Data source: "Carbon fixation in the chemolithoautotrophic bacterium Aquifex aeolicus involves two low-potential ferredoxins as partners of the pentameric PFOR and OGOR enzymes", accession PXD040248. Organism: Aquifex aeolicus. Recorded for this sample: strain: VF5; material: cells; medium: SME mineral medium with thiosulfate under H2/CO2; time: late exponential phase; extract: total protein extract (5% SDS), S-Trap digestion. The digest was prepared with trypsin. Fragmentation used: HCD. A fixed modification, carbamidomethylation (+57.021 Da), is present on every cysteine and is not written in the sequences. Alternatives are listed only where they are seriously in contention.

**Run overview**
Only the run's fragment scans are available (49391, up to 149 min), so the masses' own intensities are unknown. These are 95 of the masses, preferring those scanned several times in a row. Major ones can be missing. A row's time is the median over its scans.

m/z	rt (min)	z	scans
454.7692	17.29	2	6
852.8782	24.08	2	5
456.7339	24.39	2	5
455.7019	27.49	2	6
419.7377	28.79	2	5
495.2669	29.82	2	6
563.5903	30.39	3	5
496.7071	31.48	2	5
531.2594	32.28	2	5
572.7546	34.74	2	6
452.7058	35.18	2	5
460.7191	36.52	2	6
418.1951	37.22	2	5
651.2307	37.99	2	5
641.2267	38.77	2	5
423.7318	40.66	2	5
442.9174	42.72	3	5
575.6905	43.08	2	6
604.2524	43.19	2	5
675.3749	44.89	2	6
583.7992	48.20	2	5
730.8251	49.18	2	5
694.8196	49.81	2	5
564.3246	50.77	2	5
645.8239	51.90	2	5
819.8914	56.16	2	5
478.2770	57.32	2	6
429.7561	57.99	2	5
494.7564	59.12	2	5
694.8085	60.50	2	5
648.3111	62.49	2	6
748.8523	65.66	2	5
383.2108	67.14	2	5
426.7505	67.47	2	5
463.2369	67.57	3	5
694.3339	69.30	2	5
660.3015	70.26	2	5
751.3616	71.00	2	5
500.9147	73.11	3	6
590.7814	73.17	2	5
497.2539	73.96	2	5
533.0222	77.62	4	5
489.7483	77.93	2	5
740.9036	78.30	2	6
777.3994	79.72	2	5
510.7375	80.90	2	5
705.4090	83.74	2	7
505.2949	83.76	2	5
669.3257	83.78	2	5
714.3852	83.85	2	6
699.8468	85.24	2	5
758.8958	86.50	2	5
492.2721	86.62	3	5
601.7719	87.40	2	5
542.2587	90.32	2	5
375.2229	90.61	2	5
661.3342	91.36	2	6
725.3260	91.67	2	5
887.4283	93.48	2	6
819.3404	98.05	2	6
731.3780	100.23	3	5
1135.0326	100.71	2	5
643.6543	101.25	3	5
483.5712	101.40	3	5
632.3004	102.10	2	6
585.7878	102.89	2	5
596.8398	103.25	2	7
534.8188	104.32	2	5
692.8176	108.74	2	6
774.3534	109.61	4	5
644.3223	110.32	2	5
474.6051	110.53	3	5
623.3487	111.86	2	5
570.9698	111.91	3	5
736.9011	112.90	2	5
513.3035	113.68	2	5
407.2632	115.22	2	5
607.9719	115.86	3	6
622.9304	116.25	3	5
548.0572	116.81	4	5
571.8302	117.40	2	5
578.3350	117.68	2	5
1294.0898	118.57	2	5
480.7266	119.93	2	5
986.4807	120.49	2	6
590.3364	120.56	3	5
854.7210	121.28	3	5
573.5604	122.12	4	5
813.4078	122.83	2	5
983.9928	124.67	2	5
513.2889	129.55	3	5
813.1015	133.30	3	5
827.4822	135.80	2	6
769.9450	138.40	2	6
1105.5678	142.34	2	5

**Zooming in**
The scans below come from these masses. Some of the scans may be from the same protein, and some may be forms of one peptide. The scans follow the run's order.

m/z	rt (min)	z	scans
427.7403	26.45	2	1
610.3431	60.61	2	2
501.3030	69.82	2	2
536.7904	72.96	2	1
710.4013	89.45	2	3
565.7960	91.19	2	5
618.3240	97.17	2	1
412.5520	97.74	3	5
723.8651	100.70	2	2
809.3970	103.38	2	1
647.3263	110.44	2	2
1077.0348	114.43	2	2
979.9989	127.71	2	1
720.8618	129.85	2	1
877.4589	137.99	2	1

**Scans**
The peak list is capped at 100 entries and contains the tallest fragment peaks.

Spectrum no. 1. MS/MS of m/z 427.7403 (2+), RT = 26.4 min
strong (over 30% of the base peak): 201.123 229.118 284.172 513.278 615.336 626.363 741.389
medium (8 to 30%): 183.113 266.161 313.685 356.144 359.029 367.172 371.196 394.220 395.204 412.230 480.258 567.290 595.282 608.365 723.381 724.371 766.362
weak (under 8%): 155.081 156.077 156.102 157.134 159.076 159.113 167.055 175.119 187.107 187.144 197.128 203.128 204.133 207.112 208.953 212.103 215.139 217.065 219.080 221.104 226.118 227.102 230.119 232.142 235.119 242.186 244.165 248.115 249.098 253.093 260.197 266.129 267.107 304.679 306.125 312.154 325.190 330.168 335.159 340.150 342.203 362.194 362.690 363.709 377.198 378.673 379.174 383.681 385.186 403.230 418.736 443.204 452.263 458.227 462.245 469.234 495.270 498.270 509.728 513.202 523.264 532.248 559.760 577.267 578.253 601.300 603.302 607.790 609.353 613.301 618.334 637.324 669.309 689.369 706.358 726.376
Peak annotations:
ion	m/z
y2 +HK	284.172
y3 +Q	412.230
y4 +T	513.278
y5 +L	626.363
y5(2+)	313.685
y6 +D	741.389
y6(2+)	371.196
b2 +LD	229.118
b3 +L	342.203
y2-18	266.161
y3-18	394.220
y3-17	395.204
y4-18	495.270
y5-18(2+)	304.679
y6-18	723.381
y6-18(2+)	362.194
a2	201.123
prec-18(2+)	418.736
int LT-28	187.144
int LT-18	197.128
int LT	215.139
int DLT-18	312.154
int DLT	330.168
int TQH	367.172
int DLTQ	458.227
int LTQH	480.258
Best match: LDLTQHK - 0.98

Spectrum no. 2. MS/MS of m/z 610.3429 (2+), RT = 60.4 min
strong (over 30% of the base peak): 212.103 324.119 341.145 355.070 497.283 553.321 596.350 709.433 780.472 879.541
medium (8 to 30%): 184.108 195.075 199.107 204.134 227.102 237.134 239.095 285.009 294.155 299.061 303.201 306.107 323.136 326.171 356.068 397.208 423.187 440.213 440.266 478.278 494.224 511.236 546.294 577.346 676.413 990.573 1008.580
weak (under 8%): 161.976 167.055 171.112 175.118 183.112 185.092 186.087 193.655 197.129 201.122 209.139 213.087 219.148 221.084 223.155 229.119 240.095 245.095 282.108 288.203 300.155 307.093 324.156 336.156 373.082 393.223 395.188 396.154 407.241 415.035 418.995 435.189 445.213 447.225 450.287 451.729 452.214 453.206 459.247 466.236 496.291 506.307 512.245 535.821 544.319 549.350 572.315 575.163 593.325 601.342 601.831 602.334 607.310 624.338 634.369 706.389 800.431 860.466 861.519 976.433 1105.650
Peak annotations:
ion	m/z
y2 +GK	204.134
y3 +V	303.201
y4 +H	440.266
y5 +G	497.283
y6 +V	596.350
y7 +I	709.433
y8 +A	780.472
y9 +V	879.541
y10 +E	1008.580
y11(2+) +P	553.321
b2 +NP	212.103
b3 +E	341.145
b4 +V	440.213
b6 +AI	624.338
b9(2+) +VGH	459.247
y10-18	990.573
y11-18(2+)	544.319
b2-17	195.075
b3-18	323.136
b3-17	324.119
b4-17	423.187
b5-17	494.224
b6-17	607.310
a2	184.108
prec-18(2+)	601.342
prec-17(2+)	601.831
int VA	171.112
int PE-28	199.107
int EV-28	201.122
int HV-28	209.139
int PE	227.102
int EV	229.119
int HV	237.134
int VGH	294.155
int EVA	300.155
int PEV	326.171
int VGHV	393.223
int PEVA	397.208
int IVGH	407.241
prec-17(2+) 13C	602.334
Best match: NPEVAIVGHVGK - 0.99

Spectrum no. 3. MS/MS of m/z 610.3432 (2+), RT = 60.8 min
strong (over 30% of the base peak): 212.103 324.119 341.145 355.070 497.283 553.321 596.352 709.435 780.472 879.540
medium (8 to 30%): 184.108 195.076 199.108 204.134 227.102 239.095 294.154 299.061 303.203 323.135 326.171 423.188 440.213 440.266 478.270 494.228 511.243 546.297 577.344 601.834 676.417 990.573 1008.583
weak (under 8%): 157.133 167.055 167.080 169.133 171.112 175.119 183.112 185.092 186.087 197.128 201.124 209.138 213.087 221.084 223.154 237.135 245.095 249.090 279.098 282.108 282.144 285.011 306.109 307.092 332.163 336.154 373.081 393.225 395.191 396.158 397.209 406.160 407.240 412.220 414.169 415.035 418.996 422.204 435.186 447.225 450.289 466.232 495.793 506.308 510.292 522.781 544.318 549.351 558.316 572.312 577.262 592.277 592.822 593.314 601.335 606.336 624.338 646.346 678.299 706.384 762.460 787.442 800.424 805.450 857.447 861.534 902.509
The same precursor as scan 2 and at about the same time. The peaks in common include that scan's y4, y5, y6, y7, y8, y9, y10 and y11(2+).
Peak annotations:
ion	m/z
y2 +GK	204.134
y3 +V	303.203
y4 +H	440.266
y5 +G	497.283
y6 +V	596.352
y7 +I	709.435
y8 +A	780.472
y9 +V	879.540
y10 +E	1008.583
y11(2+) +P	553.321
b2 +NP	212.103
b3 +E	341.145
b4 +V	440.213
b6 +AI	624.338
y10-18	990.573
y10-18(2+)	495.793
y11-18(2+)	544.318
b2-17	195.076
b3-18	323.135
b3-17	324.119
b4-18	422.204
b4-17	423.188
b5-17	494.228
a2	184.108
a4	412.220
prec-18(2+)	601.335
prec-17(2+)	601.834
int VA	171.112
int PE-28	199.108
int HV-28	209.138
int PE	227.102
int HV	237.135
int VGH	294.154
int PEV	326.171
int VGHV	393.225
int PEVA	397.209
int IVGH	407.240
int PEVAI	510.292
Best match: NPEVAIVGHVGK - 0.99

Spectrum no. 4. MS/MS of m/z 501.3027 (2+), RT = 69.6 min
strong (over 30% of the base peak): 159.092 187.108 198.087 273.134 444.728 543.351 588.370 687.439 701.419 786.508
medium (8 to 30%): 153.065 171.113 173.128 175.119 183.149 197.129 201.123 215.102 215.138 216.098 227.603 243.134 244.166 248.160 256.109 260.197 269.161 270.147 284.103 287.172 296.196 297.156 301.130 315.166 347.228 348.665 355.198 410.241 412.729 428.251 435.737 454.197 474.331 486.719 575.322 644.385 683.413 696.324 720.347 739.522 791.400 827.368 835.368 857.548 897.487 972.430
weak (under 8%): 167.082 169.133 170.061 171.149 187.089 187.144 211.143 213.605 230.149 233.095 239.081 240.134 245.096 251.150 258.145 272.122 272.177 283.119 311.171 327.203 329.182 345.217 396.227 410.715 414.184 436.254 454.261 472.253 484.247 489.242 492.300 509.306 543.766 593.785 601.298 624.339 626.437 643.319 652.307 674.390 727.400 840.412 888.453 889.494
Peak annotations:
ion	m/z
y2 +IK	260.197
y4 +TI	474.331
y5 +N	588.370
y6 +V	687.439
y7 +V	786.508
y8 +A	857.548
b3 +GSA	216.098
b4 +V	315.166
b3-18	198.087
b4-18	297.156
b5-18	396.227
a4	287.172
prec-18(2+)	492.300
int SAV-18	240.134
int SAV	258.145
int NTI-18	311.171
int NTI	329.182
int VNTI	428.251
Best match: GSAVVNTIIK - 0.99

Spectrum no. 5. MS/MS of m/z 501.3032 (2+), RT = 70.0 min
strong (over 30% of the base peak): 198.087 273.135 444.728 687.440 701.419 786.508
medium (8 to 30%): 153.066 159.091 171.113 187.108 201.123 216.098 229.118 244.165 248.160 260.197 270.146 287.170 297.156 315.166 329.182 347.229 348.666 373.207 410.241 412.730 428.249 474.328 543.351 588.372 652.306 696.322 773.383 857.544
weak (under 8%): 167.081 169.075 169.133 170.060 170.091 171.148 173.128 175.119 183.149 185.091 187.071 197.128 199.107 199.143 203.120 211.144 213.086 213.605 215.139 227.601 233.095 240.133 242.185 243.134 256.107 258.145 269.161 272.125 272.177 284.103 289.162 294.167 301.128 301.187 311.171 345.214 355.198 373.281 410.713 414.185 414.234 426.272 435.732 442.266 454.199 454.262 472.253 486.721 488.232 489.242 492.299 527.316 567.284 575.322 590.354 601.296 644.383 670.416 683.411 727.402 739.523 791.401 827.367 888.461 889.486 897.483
The same precursor as scan 4 and at about the same time. Shared peaks include scan 4's b3, b4, y2, y4, y5, y6, y7 and y8.
Peak annotations:
ion	m/z
y2 +IK	260.197
y3 +I	373.281
y4 +T	474.328
y5 +N	588.372
y6 +V	687.440
y7 +V	786.508
y8 +A	857.544
b3 +GSA	216.098
b4 +V	315.166
b5 +V	414.234
y2-18	242.185
y6-17	670.416
b3-18	198.087
b4-18	297.156
a4	287.170
prec-18(2+)	492.299
int SAV-18	240.133
int SAV	258.145
int NTI-18	311.171
int NTI	329.182
int VNTI	428.249
int NTII	442.266
Best match: GSAVVNTIIK - 0.99

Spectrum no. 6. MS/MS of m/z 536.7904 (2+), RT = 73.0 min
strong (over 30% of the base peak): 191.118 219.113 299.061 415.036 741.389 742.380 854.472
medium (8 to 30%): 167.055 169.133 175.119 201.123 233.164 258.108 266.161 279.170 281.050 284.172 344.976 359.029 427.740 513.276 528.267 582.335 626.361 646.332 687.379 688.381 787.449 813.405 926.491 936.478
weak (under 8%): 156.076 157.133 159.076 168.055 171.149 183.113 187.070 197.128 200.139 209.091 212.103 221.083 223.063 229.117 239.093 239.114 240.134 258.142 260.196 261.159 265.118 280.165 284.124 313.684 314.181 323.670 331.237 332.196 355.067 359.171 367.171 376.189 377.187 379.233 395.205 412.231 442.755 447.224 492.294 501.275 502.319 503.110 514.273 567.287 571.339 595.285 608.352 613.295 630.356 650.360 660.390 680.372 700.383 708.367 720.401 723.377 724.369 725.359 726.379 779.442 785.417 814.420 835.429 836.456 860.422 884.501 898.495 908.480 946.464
Compared with scan 1, the neutral mass is about 218.10 Da heavier. The peaks in common include that scan's y2, y3, y4, y5, y5(2+) and y6. Shifted by that mass: scan 1's b2 to 447.224 (b4 here).
Peak annotations:
ion	m/z
y2 +HK	284.172
y3 +Q	412.231
y4 +T	513.276
y5 +L	626.361
y5(2+)	313.684
y6 +D	741.389
y7 +L	854.472
y7(2+)	427.740
y8(2+) +F	501.275
b2 +AF	219.113
b3 +L	332.196
b4 +D	447.224
y2-18	266.161
y3-17	395.205
y5-18	608.352
y6-18	723.377
y6-17	724.369
y7-18	836.456
a2	191.118
int TQH	367.171
int FLD	376.189
Best match: AFLDLTQHK - 0.99

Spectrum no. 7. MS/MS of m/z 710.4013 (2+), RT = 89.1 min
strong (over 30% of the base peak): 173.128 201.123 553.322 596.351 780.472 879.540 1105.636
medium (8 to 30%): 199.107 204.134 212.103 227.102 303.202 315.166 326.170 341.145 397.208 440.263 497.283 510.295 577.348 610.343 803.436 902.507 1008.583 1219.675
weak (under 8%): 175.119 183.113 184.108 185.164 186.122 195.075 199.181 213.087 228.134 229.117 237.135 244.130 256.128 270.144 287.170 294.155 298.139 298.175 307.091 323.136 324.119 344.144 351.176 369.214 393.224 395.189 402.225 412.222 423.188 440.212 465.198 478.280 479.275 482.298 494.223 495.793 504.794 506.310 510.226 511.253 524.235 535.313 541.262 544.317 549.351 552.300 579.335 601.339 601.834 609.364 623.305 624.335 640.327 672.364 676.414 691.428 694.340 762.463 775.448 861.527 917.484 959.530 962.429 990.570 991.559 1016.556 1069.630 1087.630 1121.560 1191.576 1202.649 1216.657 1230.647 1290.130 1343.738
Relative to scan 3, the neutral mass is about 200.12 Da heavier. The peaks in common include scan 3's y3, y4, y5, y6, y8, y9, y10 and y11(2+). Shifted by that mass: scan 3's b2 to 412.222 (b4 here), b3 to 541.262 (b5 here), b4 to 640.327 (b6 here).
Peak annotations:
ion	m/z
y2 +GK	204.134
y3 +V	303.202
y4 +H	440.263
y5 +G	497.283
y6 +V	596.351
y8 +AI	780.472
y9 +V	879.540
y10 +E	1008.583
y10(2+)	504.794
y11 +P	1105.636
y11(2+)	553.322
y12 +N	1219.675
y12(2+)	610.343
b2 +SL	201.123
b3 +N	315.166
b4 +P	412.222
b5 +E	541.262
b6 +V	640.327
b12	1216.657
y2-18	186.122
y10-18	990.570
y10-17	991.559
y10-18(2+)	495.793
y11-18	1087.630
y11-18(2+)	544.317
y12-17	1202.649
y12-18(2+)	601.339
y12-17(2+)	601.834
b2-18	183.113
b3-17	298.139
b4-17	395.189
b5-17	524.235
b6-17	623.305
b7-17	694.340
a2	173.128
a3	287.170
int NP-28	184.108
int PE-28	199.107
int NP	212.103
int PE	227.102
int LN	228.134
int EV	229.117
int HV	237.135
int VGH	294.155
int NPE-18	323.136
int PEV	326.170
int NPE	341.145
int GHVG	351.176
int VGHV	393.224
int PEVA	397.208
int NPEV	440.212
int PEVAI	510.295
int PEVAIV	609.364
Best match: SLNPEVAIVGHVGK - 0.99

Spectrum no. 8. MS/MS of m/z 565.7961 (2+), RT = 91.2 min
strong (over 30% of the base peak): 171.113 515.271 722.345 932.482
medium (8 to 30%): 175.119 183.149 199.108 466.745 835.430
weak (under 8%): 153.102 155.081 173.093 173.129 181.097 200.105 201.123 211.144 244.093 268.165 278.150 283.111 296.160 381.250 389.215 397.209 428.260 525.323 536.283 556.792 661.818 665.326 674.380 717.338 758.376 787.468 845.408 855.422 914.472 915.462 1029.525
Peak annotations:
ion	m/z
y1 +R	175.119
y3 +VD	389.215
y4 +F	536.283
y5 +E	665.326
y6 +G	722.345
y7 +I	835.430
y8 +P	932.482
y8(2+)	466.745
y9(2+) +P	515.271
b2 +TP	199.108
b3 +P	296.160
y8-18	914.472
y8-17	915.462
b2-18	181.097
b3-18	278.150
a2	171.113
a3	268.165
prec-18(2+)	556.792
int PI-28	183.149
int PI	211.144
int PIGE	397.209
Best match: TPPIGEFVDR - 0.99

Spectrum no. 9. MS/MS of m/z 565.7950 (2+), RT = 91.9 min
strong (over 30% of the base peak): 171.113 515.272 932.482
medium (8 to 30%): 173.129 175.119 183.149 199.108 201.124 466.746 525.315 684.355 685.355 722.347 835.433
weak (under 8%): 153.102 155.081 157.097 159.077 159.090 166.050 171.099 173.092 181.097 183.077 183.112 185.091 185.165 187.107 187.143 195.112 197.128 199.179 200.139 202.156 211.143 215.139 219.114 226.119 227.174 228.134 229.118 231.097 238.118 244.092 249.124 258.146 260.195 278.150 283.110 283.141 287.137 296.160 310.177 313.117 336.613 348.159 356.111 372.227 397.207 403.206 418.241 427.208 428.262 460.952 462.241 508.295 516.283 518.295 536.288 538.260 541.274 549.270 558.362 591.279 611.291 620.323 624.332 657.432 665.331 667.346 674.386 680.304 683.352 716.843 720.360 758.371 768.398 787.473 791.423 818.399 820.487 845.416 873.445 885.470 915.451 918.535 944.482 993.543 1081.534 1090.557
Same precursor as scan 8. The peaks in common include scan 8's y1, y4, y5, y6, y7, y8, y8(2+) and y9(2+).
Peak annotations:
ion	m/z
y1 +R	175.119
y4 +FVD	536.288
y5 +E	665.331
y6 +G	722.347
y7 +I	835.433
y8 +P	932.482
y8(2+)	466.746
y9(2+) +P	515.272
b2 +TP	199.108
b3 +P	296.160
y7-17	818.399
y8-17	915.451
b2-18	181.097
b3-18	278.150
a2	171.113
int PI-28	183.149
int PP	195.112
int PI	211.143
int PIGE	397.207
Best match: TPPIGEFVDR - 0.99

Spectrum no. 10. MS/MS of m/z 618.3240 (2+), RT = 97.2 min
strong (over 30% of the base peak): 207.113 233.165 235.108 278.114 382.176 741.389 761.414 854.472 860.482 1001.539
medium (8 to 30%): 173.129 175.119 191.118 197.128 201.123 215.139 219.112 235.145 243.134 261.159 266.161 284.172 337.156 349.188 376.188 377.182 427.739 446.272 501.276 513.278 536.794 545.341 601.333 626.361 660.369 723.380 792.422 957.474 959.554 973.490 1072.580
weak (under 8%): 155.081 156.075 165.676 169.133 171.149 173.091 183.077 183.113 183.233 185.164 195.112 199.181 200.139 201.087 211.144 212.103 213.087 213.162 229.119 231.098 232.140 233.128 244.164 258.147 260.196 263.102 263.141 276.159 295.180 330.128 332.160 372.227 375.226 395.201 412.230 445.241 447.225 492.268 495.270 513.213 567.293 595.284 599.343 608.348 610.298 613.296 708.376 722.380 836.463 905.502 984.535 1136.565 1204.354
Relative to scan 6, this peptide measures about 163.07 Da heavier. The peaks in common include that scan's y2, y3, y4, y5, y6, y7, y7(2+) and y8(2+). Shifted by that mass: scan 6's b2 to 382.176 (b3 here).
Peak annotations:
ion	m/z
y2 +HK	284.172
y3 +Q	412.230
y4 +T	513.278
y5 +L	626.361
y6 +D	741.389
y7 +L	854.472
y7(2+)	427.739
y8 +F	1001.539
y8(2+)	501.276
y9 +A	1072.580
y9(2+)	536.794
b2 +YA	235.108
b3 +F	382.176
b6 +LDL	723.380
y2-18	266.161
y3-17	395.201
y4-18	495.270
y5-18	608.348
y7-18	836.463
y8-18(2+)	492.268
a2	207.113
int AF-28	191.118
int LT-18	197.128
int LD-28	201.123
int LT	215.139
int AF	219.112
int LD	229.119
int FL-28	233.165
int FL	261.159
int FLD	376.188
int AFLD	447.225
Best match: YAFLDLTQHK - 0.99
Probably mixed in: GGYVVTDVTLGR (2+, m/z 618.83): y1 175.119, y2 232.140, b3 278.114, b4 377.182, y4 446.272, y5 545.341, y6 660.369, y7 761.414, y8 860.482, y9 959.554

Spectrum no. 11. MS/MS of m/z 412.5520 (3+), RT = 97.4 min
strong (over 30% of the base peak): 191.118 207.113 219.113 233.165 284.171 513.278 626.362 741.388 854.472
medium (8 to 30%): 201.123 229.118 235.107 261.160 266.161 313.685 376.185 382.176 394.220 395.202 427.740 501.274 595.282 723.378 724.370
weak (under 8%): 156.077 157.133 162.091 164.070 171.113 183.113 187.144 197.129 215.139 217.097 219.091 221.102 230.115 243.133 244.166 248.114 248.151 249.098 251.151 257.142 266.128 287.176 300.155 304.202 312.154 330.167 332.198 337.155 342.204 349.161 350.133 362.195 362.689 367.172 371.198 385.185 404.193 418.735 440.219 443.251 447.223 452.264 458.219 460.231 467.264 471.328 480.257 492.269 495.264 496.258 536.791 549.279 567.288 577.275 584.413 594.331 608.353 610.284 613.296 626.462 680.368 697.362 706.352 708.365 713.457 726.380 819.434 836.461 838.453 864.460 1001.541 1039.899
Same neutral mass as scan 10, in a different charge state and at about the same time. Shared peaks include that scan's y4, y5, y6, y7, y7(2+), y8, y8(2+) and y9(2+).
Peak annotations:
ion	m/z
y2 +HK	284.171
y4 +TQ	513.278
y4(2+)	257.142
y5 +L	626.362
y5(2+)	313.685
y6 +D	741.388
y6(2+)	371.198
y7 +L	854.472
y7(2+)	427.740
y8 +F	1001.541
y8(2+)	501.274
y9(2+) +A	536.791
b2 +YA	235.107
b3 +F	382.176
b4 +L	495.264
b5 +D	610.284
b6 +L	723.378
y2-18	266.161
y3-18	394.220
y3-17	395.202
y5-18	608.353
y6-18(2+)	362.195
y6-17(2+)	362.689
y7-18	836.461
y7-18(2+)	418.735
y8-18(2+)	492.269
b2-18	217.097
a2	207.113
a4	467.264
int LT-28	187.144
int AF-28	191.118
int LT-18	197.129
int LD-28	201.123
int LT	215.139
int AF	219.113
int LD	229.118
int TQ	230.115
int FL-28	233.165
int FL	261.160
int DLT-18	312.154
int DLT	330.167
int AFL	332.198
int LDL	342.204
int TQH-18	349.161
int TQH	367.172
int FLD	376.185
int LDLT	443.251
int AFLD	447.223
int LTQH	480.257
Best match: YAFLDLTQHK - 0.99

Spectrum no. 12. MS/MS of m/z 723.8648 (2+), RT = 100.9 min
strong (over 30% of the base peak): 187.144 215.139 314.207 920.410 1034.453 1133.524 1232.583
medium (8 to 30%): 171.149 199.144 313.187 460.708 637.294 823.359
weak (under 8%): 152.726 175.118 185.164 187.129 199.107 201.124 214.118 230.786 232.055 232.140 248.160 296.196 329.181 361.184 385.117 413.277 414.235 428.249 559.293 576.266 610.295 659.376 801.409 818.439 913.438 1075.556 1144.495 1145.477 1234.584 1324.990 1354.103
Peak annotations:
ion	m/z
y1 +R	175.118
y2 +G	232.140
y3 +E	361.184
y5 +FE	637.294
y7 +GE	823.359
y8 +P	920.410
y8(2+)	460.708
y9 +N	1034.453
y10 +V	1133.524
y11 +V	1232.583
b2 +TI	215.139
b3 +V	314.207
b4 +V	413.277
b3-18	296.196
a2	187.144
int VV-28	171.149
int VV	199.144
int VN	214.118
int VVN	313.187
Best match: TIVVNPGEFEEGR - 0.99

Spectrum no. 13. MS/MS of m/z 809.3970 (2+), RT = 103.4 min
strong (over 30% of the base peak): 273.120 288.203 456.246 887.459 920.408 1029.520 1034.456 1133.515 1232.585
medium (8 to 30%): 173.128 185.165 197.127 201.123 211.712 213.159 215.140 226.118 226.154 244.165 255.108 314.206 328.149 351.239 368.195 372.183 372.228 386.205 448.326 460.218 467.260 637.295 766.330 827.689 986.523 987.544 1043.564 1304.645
Against scan 12, this peptide measures about 171.06 Da heavier. Recurring here: that scan's y5, y8, y9, y10 and y11. Moved by the same mass: scan 12's b2 to 386.205 (b4 here).
Peak annotations:
ion	m/z
y5	637.295
y6 +E	766.330
y8 +PG	920.408
y9 +N	1034.456
y10 +V	1133.515
y11 +V	1232.585
b3 +GNT	273.120
b4 +I	386.205
b3-18	255.108
b4-18	368.195
b5-18	467.260
int IV-28	185.165
int TI-18	197.127
int IV	213.159
int TI	215.140
int TIV	314.206
Best match: GNTIVVNPGEFEEGR - 0.99

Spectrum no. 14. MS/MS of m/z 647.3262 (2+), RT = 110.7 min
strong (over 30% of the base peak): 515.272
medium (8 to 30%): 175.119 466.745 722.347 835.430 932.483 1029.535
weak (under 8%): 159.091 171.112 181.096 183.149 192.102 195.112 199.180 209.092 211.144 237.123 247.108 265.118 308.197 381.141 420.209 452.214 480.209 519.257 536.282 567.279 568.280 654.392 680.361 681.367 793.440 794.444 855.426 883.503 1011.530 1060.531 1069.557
Against scan 8, the neutral mass is about 163.06 Da heavier. Recurring here: scan 8's y1, y4, y6, y7, y8, y8(2+) and y9(2+).
Peak annotations:
ion	m/z
y1 +R	175.119
y4 +FVD	536.282
y6 +GE	722.347
y7 +I	835.430
y8 +P	932.483
y8(2+)	466.745
y9 +P	1029.535
y9(2+)	515.272
b2 +YT	265.118
y4-17	519.257
y9-18	1011.530
b2-18	247.108
a2	237.123
int IG	171.112
int PI-28	183.149
int PP	195.112
int PI	211.144
int PPI	308.197
Best match: YTPPIGEFVDR - 0.99

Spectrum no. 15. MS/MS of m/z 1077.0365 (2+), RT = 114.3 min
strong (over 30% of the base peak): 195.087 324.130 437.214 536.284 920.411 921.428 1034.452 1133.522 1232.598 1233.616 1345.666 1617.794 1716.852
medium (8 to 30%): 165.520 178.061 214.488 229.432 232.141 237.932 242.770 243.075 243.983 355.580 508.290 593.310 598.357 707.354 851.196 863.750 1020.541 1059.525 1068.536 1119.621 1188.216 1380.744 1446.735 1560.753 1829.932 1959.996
Relative to scan 13, this peptide measures about 535.28 Da heavier. Shared peaks include scan 13's y8, y9, y10 and y11.
Peak annotations:
ion	m/z
y2 +GR	232.141
y8	920.411
y9 +N	1034.452
y10 +V	1133.522
y11 +V	1232.598
y12 +I	1345.666
y13 +T	1446.735
y14 +N	1560.753
y15 +G	1617.794
y16 +V	1716.852
y17 +L	1829.932
b2 +GH	195.087
b3 +E	324.130
b4 +L	437.214
b5 +V	536.284
b6 +G	593.310
b7 +N	707.354
b10 +TIV	1020.541
b11 +V	1119.621
a5	508.290
prec-17(2+)	1068.536
Best match: GHELVGNTIVVNPGEFEEGR - 0.99

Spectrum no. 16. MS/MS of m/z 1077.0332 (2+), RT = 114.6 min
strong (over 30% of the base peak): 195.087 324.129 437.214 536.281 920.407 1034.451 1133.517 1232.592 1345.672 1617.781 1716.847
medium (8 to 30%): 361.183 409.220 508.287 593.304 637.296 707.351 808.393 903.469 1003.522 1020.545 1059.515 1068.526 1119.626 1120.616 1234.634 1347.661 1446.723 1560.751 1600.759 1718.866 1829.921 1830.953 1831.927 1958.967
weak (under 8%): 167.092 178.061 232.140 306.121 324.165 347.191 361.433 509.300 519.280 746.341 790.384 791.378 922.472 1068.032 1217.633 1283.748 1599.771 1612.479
The same precursor as scan 15 and at about the same time. Shared peaks include that scan's y10, y11, y12, y13, y14, y15, y16 and y17.
Peak annotations:
ion	m/z
y2 +GR	232.140
y3 +E	361.183
y5 +FE	637.296
y8 +PGE	920.407
y9 +N	1034.451
y10 +V	1133.517
y11 +V	1232.592
y12 +I	1345.672
y13 +T	1446.723
y14 +N	1560.751
y15 +G	1617.781
y16 +V	1716.847
y17 +L	1829.921
y18 +E	1958.967
b2 +GH	195.087
b3 +E	324.129
b4 +L	437.214
b5 +V	536.281
b6 +G	593.304
b7 +N	707.351
b8 +T	808.393
b10 +IV	1020.545
b11 +V	1119.626
y15-18	1599.771
y15-17	1600.759
b3-18	306.121
b8-18	790.384
b8-17	791.378
b9-18	903.469
b10-17	1003.522
a2	167.092
a4	409.220
a5	508.287
prec-18(2+)	1068.032
prec-17(2+)	1068.526
Best match: GHELVGNTIVVNPGEFEEGR - 0.99

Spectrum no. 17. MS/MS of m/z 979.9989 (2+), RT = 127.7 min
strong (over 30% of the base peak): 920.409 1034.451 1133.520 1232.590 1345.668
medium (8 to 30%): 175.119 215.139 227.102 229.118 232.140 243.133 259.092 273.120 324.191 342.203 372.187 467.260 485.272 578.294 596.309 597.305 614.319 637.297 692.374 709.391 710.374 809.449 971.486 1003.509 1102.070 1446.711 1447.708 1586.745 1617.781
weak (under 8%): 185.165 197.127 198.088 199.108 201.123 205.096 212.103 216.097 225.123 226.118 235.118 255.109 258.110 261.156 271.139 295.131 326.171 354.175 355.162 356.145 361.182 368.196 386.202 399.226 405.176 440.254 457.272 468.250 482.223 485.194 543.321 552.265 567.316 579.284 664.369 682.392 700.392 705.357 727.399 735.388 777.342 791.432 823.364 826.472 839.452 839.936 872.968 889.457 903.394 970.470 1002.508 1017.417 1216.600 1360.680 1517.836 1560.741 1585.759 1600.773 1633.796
Relative to scan 16, this peptide measures about 194.07 Da lighter. The peaks in common include that scan's y8, y9, y10, y11, y12, y13, y14 and y15. Shifted by that mass: that scan's b5 to 342.203 (b3 here), b6 to 399.226 (b4 here), b8 to 614.319 (b6 here), b10 to 826.472 (b8 here).
Peak annotations:
ion	m/z
y1 +R	175.119
y2 +G	232.140
y3 +E	361.182
y5 +FE	637.297
y7 +GE	823.364
y8 +P	920.409
y9 +N	1034.451
y10 +V	1133.520
y11 +V	1232.590
y12 +I	1345.668
y13 +T	1446.711
y14 +N	1560.741
y15 +G	1617.781
b2 +EL	243.133
b3 +V	342.203
b4 +G	399.226
b6 +NT	614.319
b7 +I	727.399
b8 +V	826.472
y8-17	903.394
y9-17	1017.417
y15-17	1600.773
b2-18	225.123
b3-18	324.191
b6-18	596.309
b7-18	709.391
b7-17	710.374
b8-17	809.449
a2	215.139
prec-17(2+)	971.486
int NT-18	198.088
int NP	212.103
int NT	216.097
int GNT-18	255.109
int EE	259.092
int VGN	271.139
int GNT	273.120
int VGNT	372.187
int GNTI	386.202
y13 13C	1447.708
Best match: ELVGNTIVVNPGEFEEGR - 0.99

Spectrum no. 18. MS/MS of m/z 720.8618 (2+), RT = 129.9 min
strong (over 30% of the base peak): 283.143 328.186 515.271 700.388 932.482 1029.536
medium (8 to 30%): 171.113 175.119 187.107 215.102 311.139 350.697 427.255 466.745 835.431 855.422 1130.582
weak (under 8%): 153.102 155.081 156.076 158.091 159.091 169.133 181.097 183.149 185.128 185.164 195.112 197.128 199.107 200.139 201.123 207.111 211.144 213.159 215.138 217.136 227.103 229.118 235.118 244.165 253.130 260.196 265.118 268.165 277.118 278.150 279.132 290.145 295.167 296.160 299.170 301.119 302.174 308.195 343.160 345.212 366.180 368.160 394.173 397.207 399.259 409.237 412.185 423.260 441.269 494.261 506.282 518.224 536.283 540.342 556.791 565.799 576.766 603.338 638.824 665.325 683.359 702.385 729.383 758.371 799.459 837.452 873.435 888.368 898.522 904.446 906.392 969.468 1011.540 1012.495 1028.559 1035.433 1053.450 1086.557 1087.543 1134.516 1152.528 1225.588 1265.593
Against scan 14, this peptide measures about 147.07 Da heavier. The peaks in common include scan 14's y1, y4, y7, y8, y8(2+), y9 and y9(2+). Shifted by that mass: that scan's b2 to 412.185 (b3 here).
Peak annotations:
ion	m/z
y1 +R	175.119
y2 +D	290.145
y4 +FV	536.283
y5 +E	665.325
y7 +IG	835.431
y8 +P	932.482
y8(2+)	466.745
y9 +P	1029.536
y9(2+)	515.271
y10 +T	1130.582
y10(2+)	565.799
b2 +FY	311.139
b3 +T	412.185
y1-17	158.091
y10-18(2+)	556.791
b3-18	394.173
a2	283.143
int IG	171.113
int TP-18	181.097
int PI-28	183.149
int VD-28	187.107
int PP	195.112
int TP	199.107
int PI	211.144
int VD	215.102
int YT	265.118
int PIG	268.165
int EF	277.118
int TPP-18	278.150
int TPP	296.160
int PPI	308.195
int PIGE	397.207
int PPIGE	494.261
Best match: FYTPPIGEFVDR - 0.99

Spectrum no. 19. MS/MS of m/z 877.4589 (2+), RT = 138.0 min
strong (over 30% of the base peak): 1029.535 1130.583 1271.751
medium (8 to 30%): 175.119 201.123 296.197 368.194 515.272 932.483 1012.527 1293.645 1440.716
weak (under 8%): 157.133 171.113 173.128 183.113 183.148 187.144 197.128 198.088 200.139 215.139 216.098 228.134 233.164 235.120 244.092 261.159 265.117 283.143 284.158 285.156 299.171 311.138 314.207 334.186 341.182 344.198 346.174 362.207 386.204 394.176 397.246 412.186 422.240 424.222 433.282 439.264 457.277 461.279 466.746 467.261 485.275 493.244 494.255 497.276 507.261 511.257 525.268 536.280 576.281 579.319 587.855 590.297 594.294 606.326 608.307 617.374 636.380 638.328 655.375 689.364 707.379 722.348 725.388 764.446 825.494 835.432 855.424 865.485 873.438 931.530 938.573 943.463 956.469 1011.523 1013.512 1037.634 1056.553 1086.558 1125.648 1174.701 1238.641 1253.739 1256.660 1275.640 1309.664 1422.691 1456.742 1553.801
Against scan 18, the neutral mass is about 313.19 Da heavier. The peaks in common include scan 18's y1, y4, y7, y8, y8(2+), y9, y9(2+) and y10. Moved by the same mass: that scan's b3 to 725.388 (b6 here).
Peak annotations:
ion	m/z
y1 +R	175.119
y4 +FVD	536.280
y6 +GE	722.348
y7 +I	835.432
y8 +P	932.483
y8(2+)	466.746
y9 +P	1029.535
y9(2+)	515.272
y10 +T	1130.583
y11 +Y	1293.645
y12 +F	1440.716
y13 +I	1553.801
b2 +VT	201.123
b3 +I	314.207
b4 +F	461.279
b6 +YT	725.388
y9-18	1011.523
y11-18	1275.640
y11-18(2+)	638.328
b2-18	183.113
b3-18	296.197
b5-18	606.326
b6-18	707.379
a2	173.128
a4	433.282
int IG	171.113
int TI-28	187.144
int TI-18	197.128
int TI	215.139
int IF-28	233.164
int IF	261.159
int YT	265.117
int FY-28	283.143
int FY	311.138
int TIF-18	344.198
int TIF	362.207
int FYT-18	394.176
int FYT	412.186
int IFY	424.222
int TIFY	525.268
Best match: VTIFYTPPIGEFVDR - 0.99

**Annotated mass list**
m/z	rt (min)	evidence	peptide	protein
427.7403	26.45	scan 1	LDLTQHK	Metallophosphoesterase TT1561-like domain-containing protein (O67769)
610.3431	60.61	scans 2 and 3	NPEVAIVGHVGK	Metallophosphoesterase TT1561-like domain-containing protein (O67769)
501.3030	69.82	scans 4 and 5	GSAVVNTIIK	Metallophosphoesterase TT1561-like domain-containing protein (O67769)
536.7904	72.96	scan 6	AFLDLTQHK	Metallophosphoesterase TT1561-like domain-containing protein (O67769)
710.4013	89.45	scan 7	SLNPEVAIVGHVGK	Metallophosphoesterase TT1561-like domain-containing protein (O67769)
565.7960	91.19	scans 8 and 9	TPPIGEFVDR	Metallophosphoesterase TT1561-like domain-containing protein (O67769)
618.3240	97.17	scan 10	YAFLDLTQHK	Metallophosphoesterase TT1561-like domain-containing protein (O67769)
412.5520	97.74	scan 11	YAFLDLTQHK	Metallophosphoesterase TT1561-like domain-containing protein (O67769)
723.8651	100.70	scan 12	TIVVNPGEFEEGR	Metallophosphoesterase TT1561-like domain-containing protein (O67769)
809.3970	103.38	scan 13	GNTIVVNPGEFEEGR	Metallophosphoesterase TT1561-like domain-containing protein (O67769)
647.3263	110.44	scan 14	YTPPIGEFVDR	Metallophosphoesterase TT1561-like domain-containing protein (O67769)
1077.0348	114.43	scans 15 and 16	GHELVGNTIVVNPGEFEEGR	Metallophosphoesterase TT1561-like domain-containing protein (O67769)
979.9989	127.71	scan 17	ELVGNTIVVNPGEFEEGR	Metallophosphoesterase TT1561-like domain-containing protein (O67769)
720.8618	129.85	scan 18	FYTPPIGEFVDR	Metallophosphoesterase TT1561-like domain-containing protein (O67769)
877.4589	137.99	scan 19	VTIFYTPPIGEFVDR	Metallophosphoesterase TT1561-like domain-containing protein (O67769)

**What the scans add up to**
- Scans 1, 2, 3, 4, 5, 6, 7, 8, 9, 10, 11, 12, 13, 14, 15, 16, 17, 18 and 19: 14 peptides of Metallophosphoesterase TT1561-like domain-containing protein (aq_1956, O67769). These scans cover residues 177-191 and 200-253 of its 260 residues.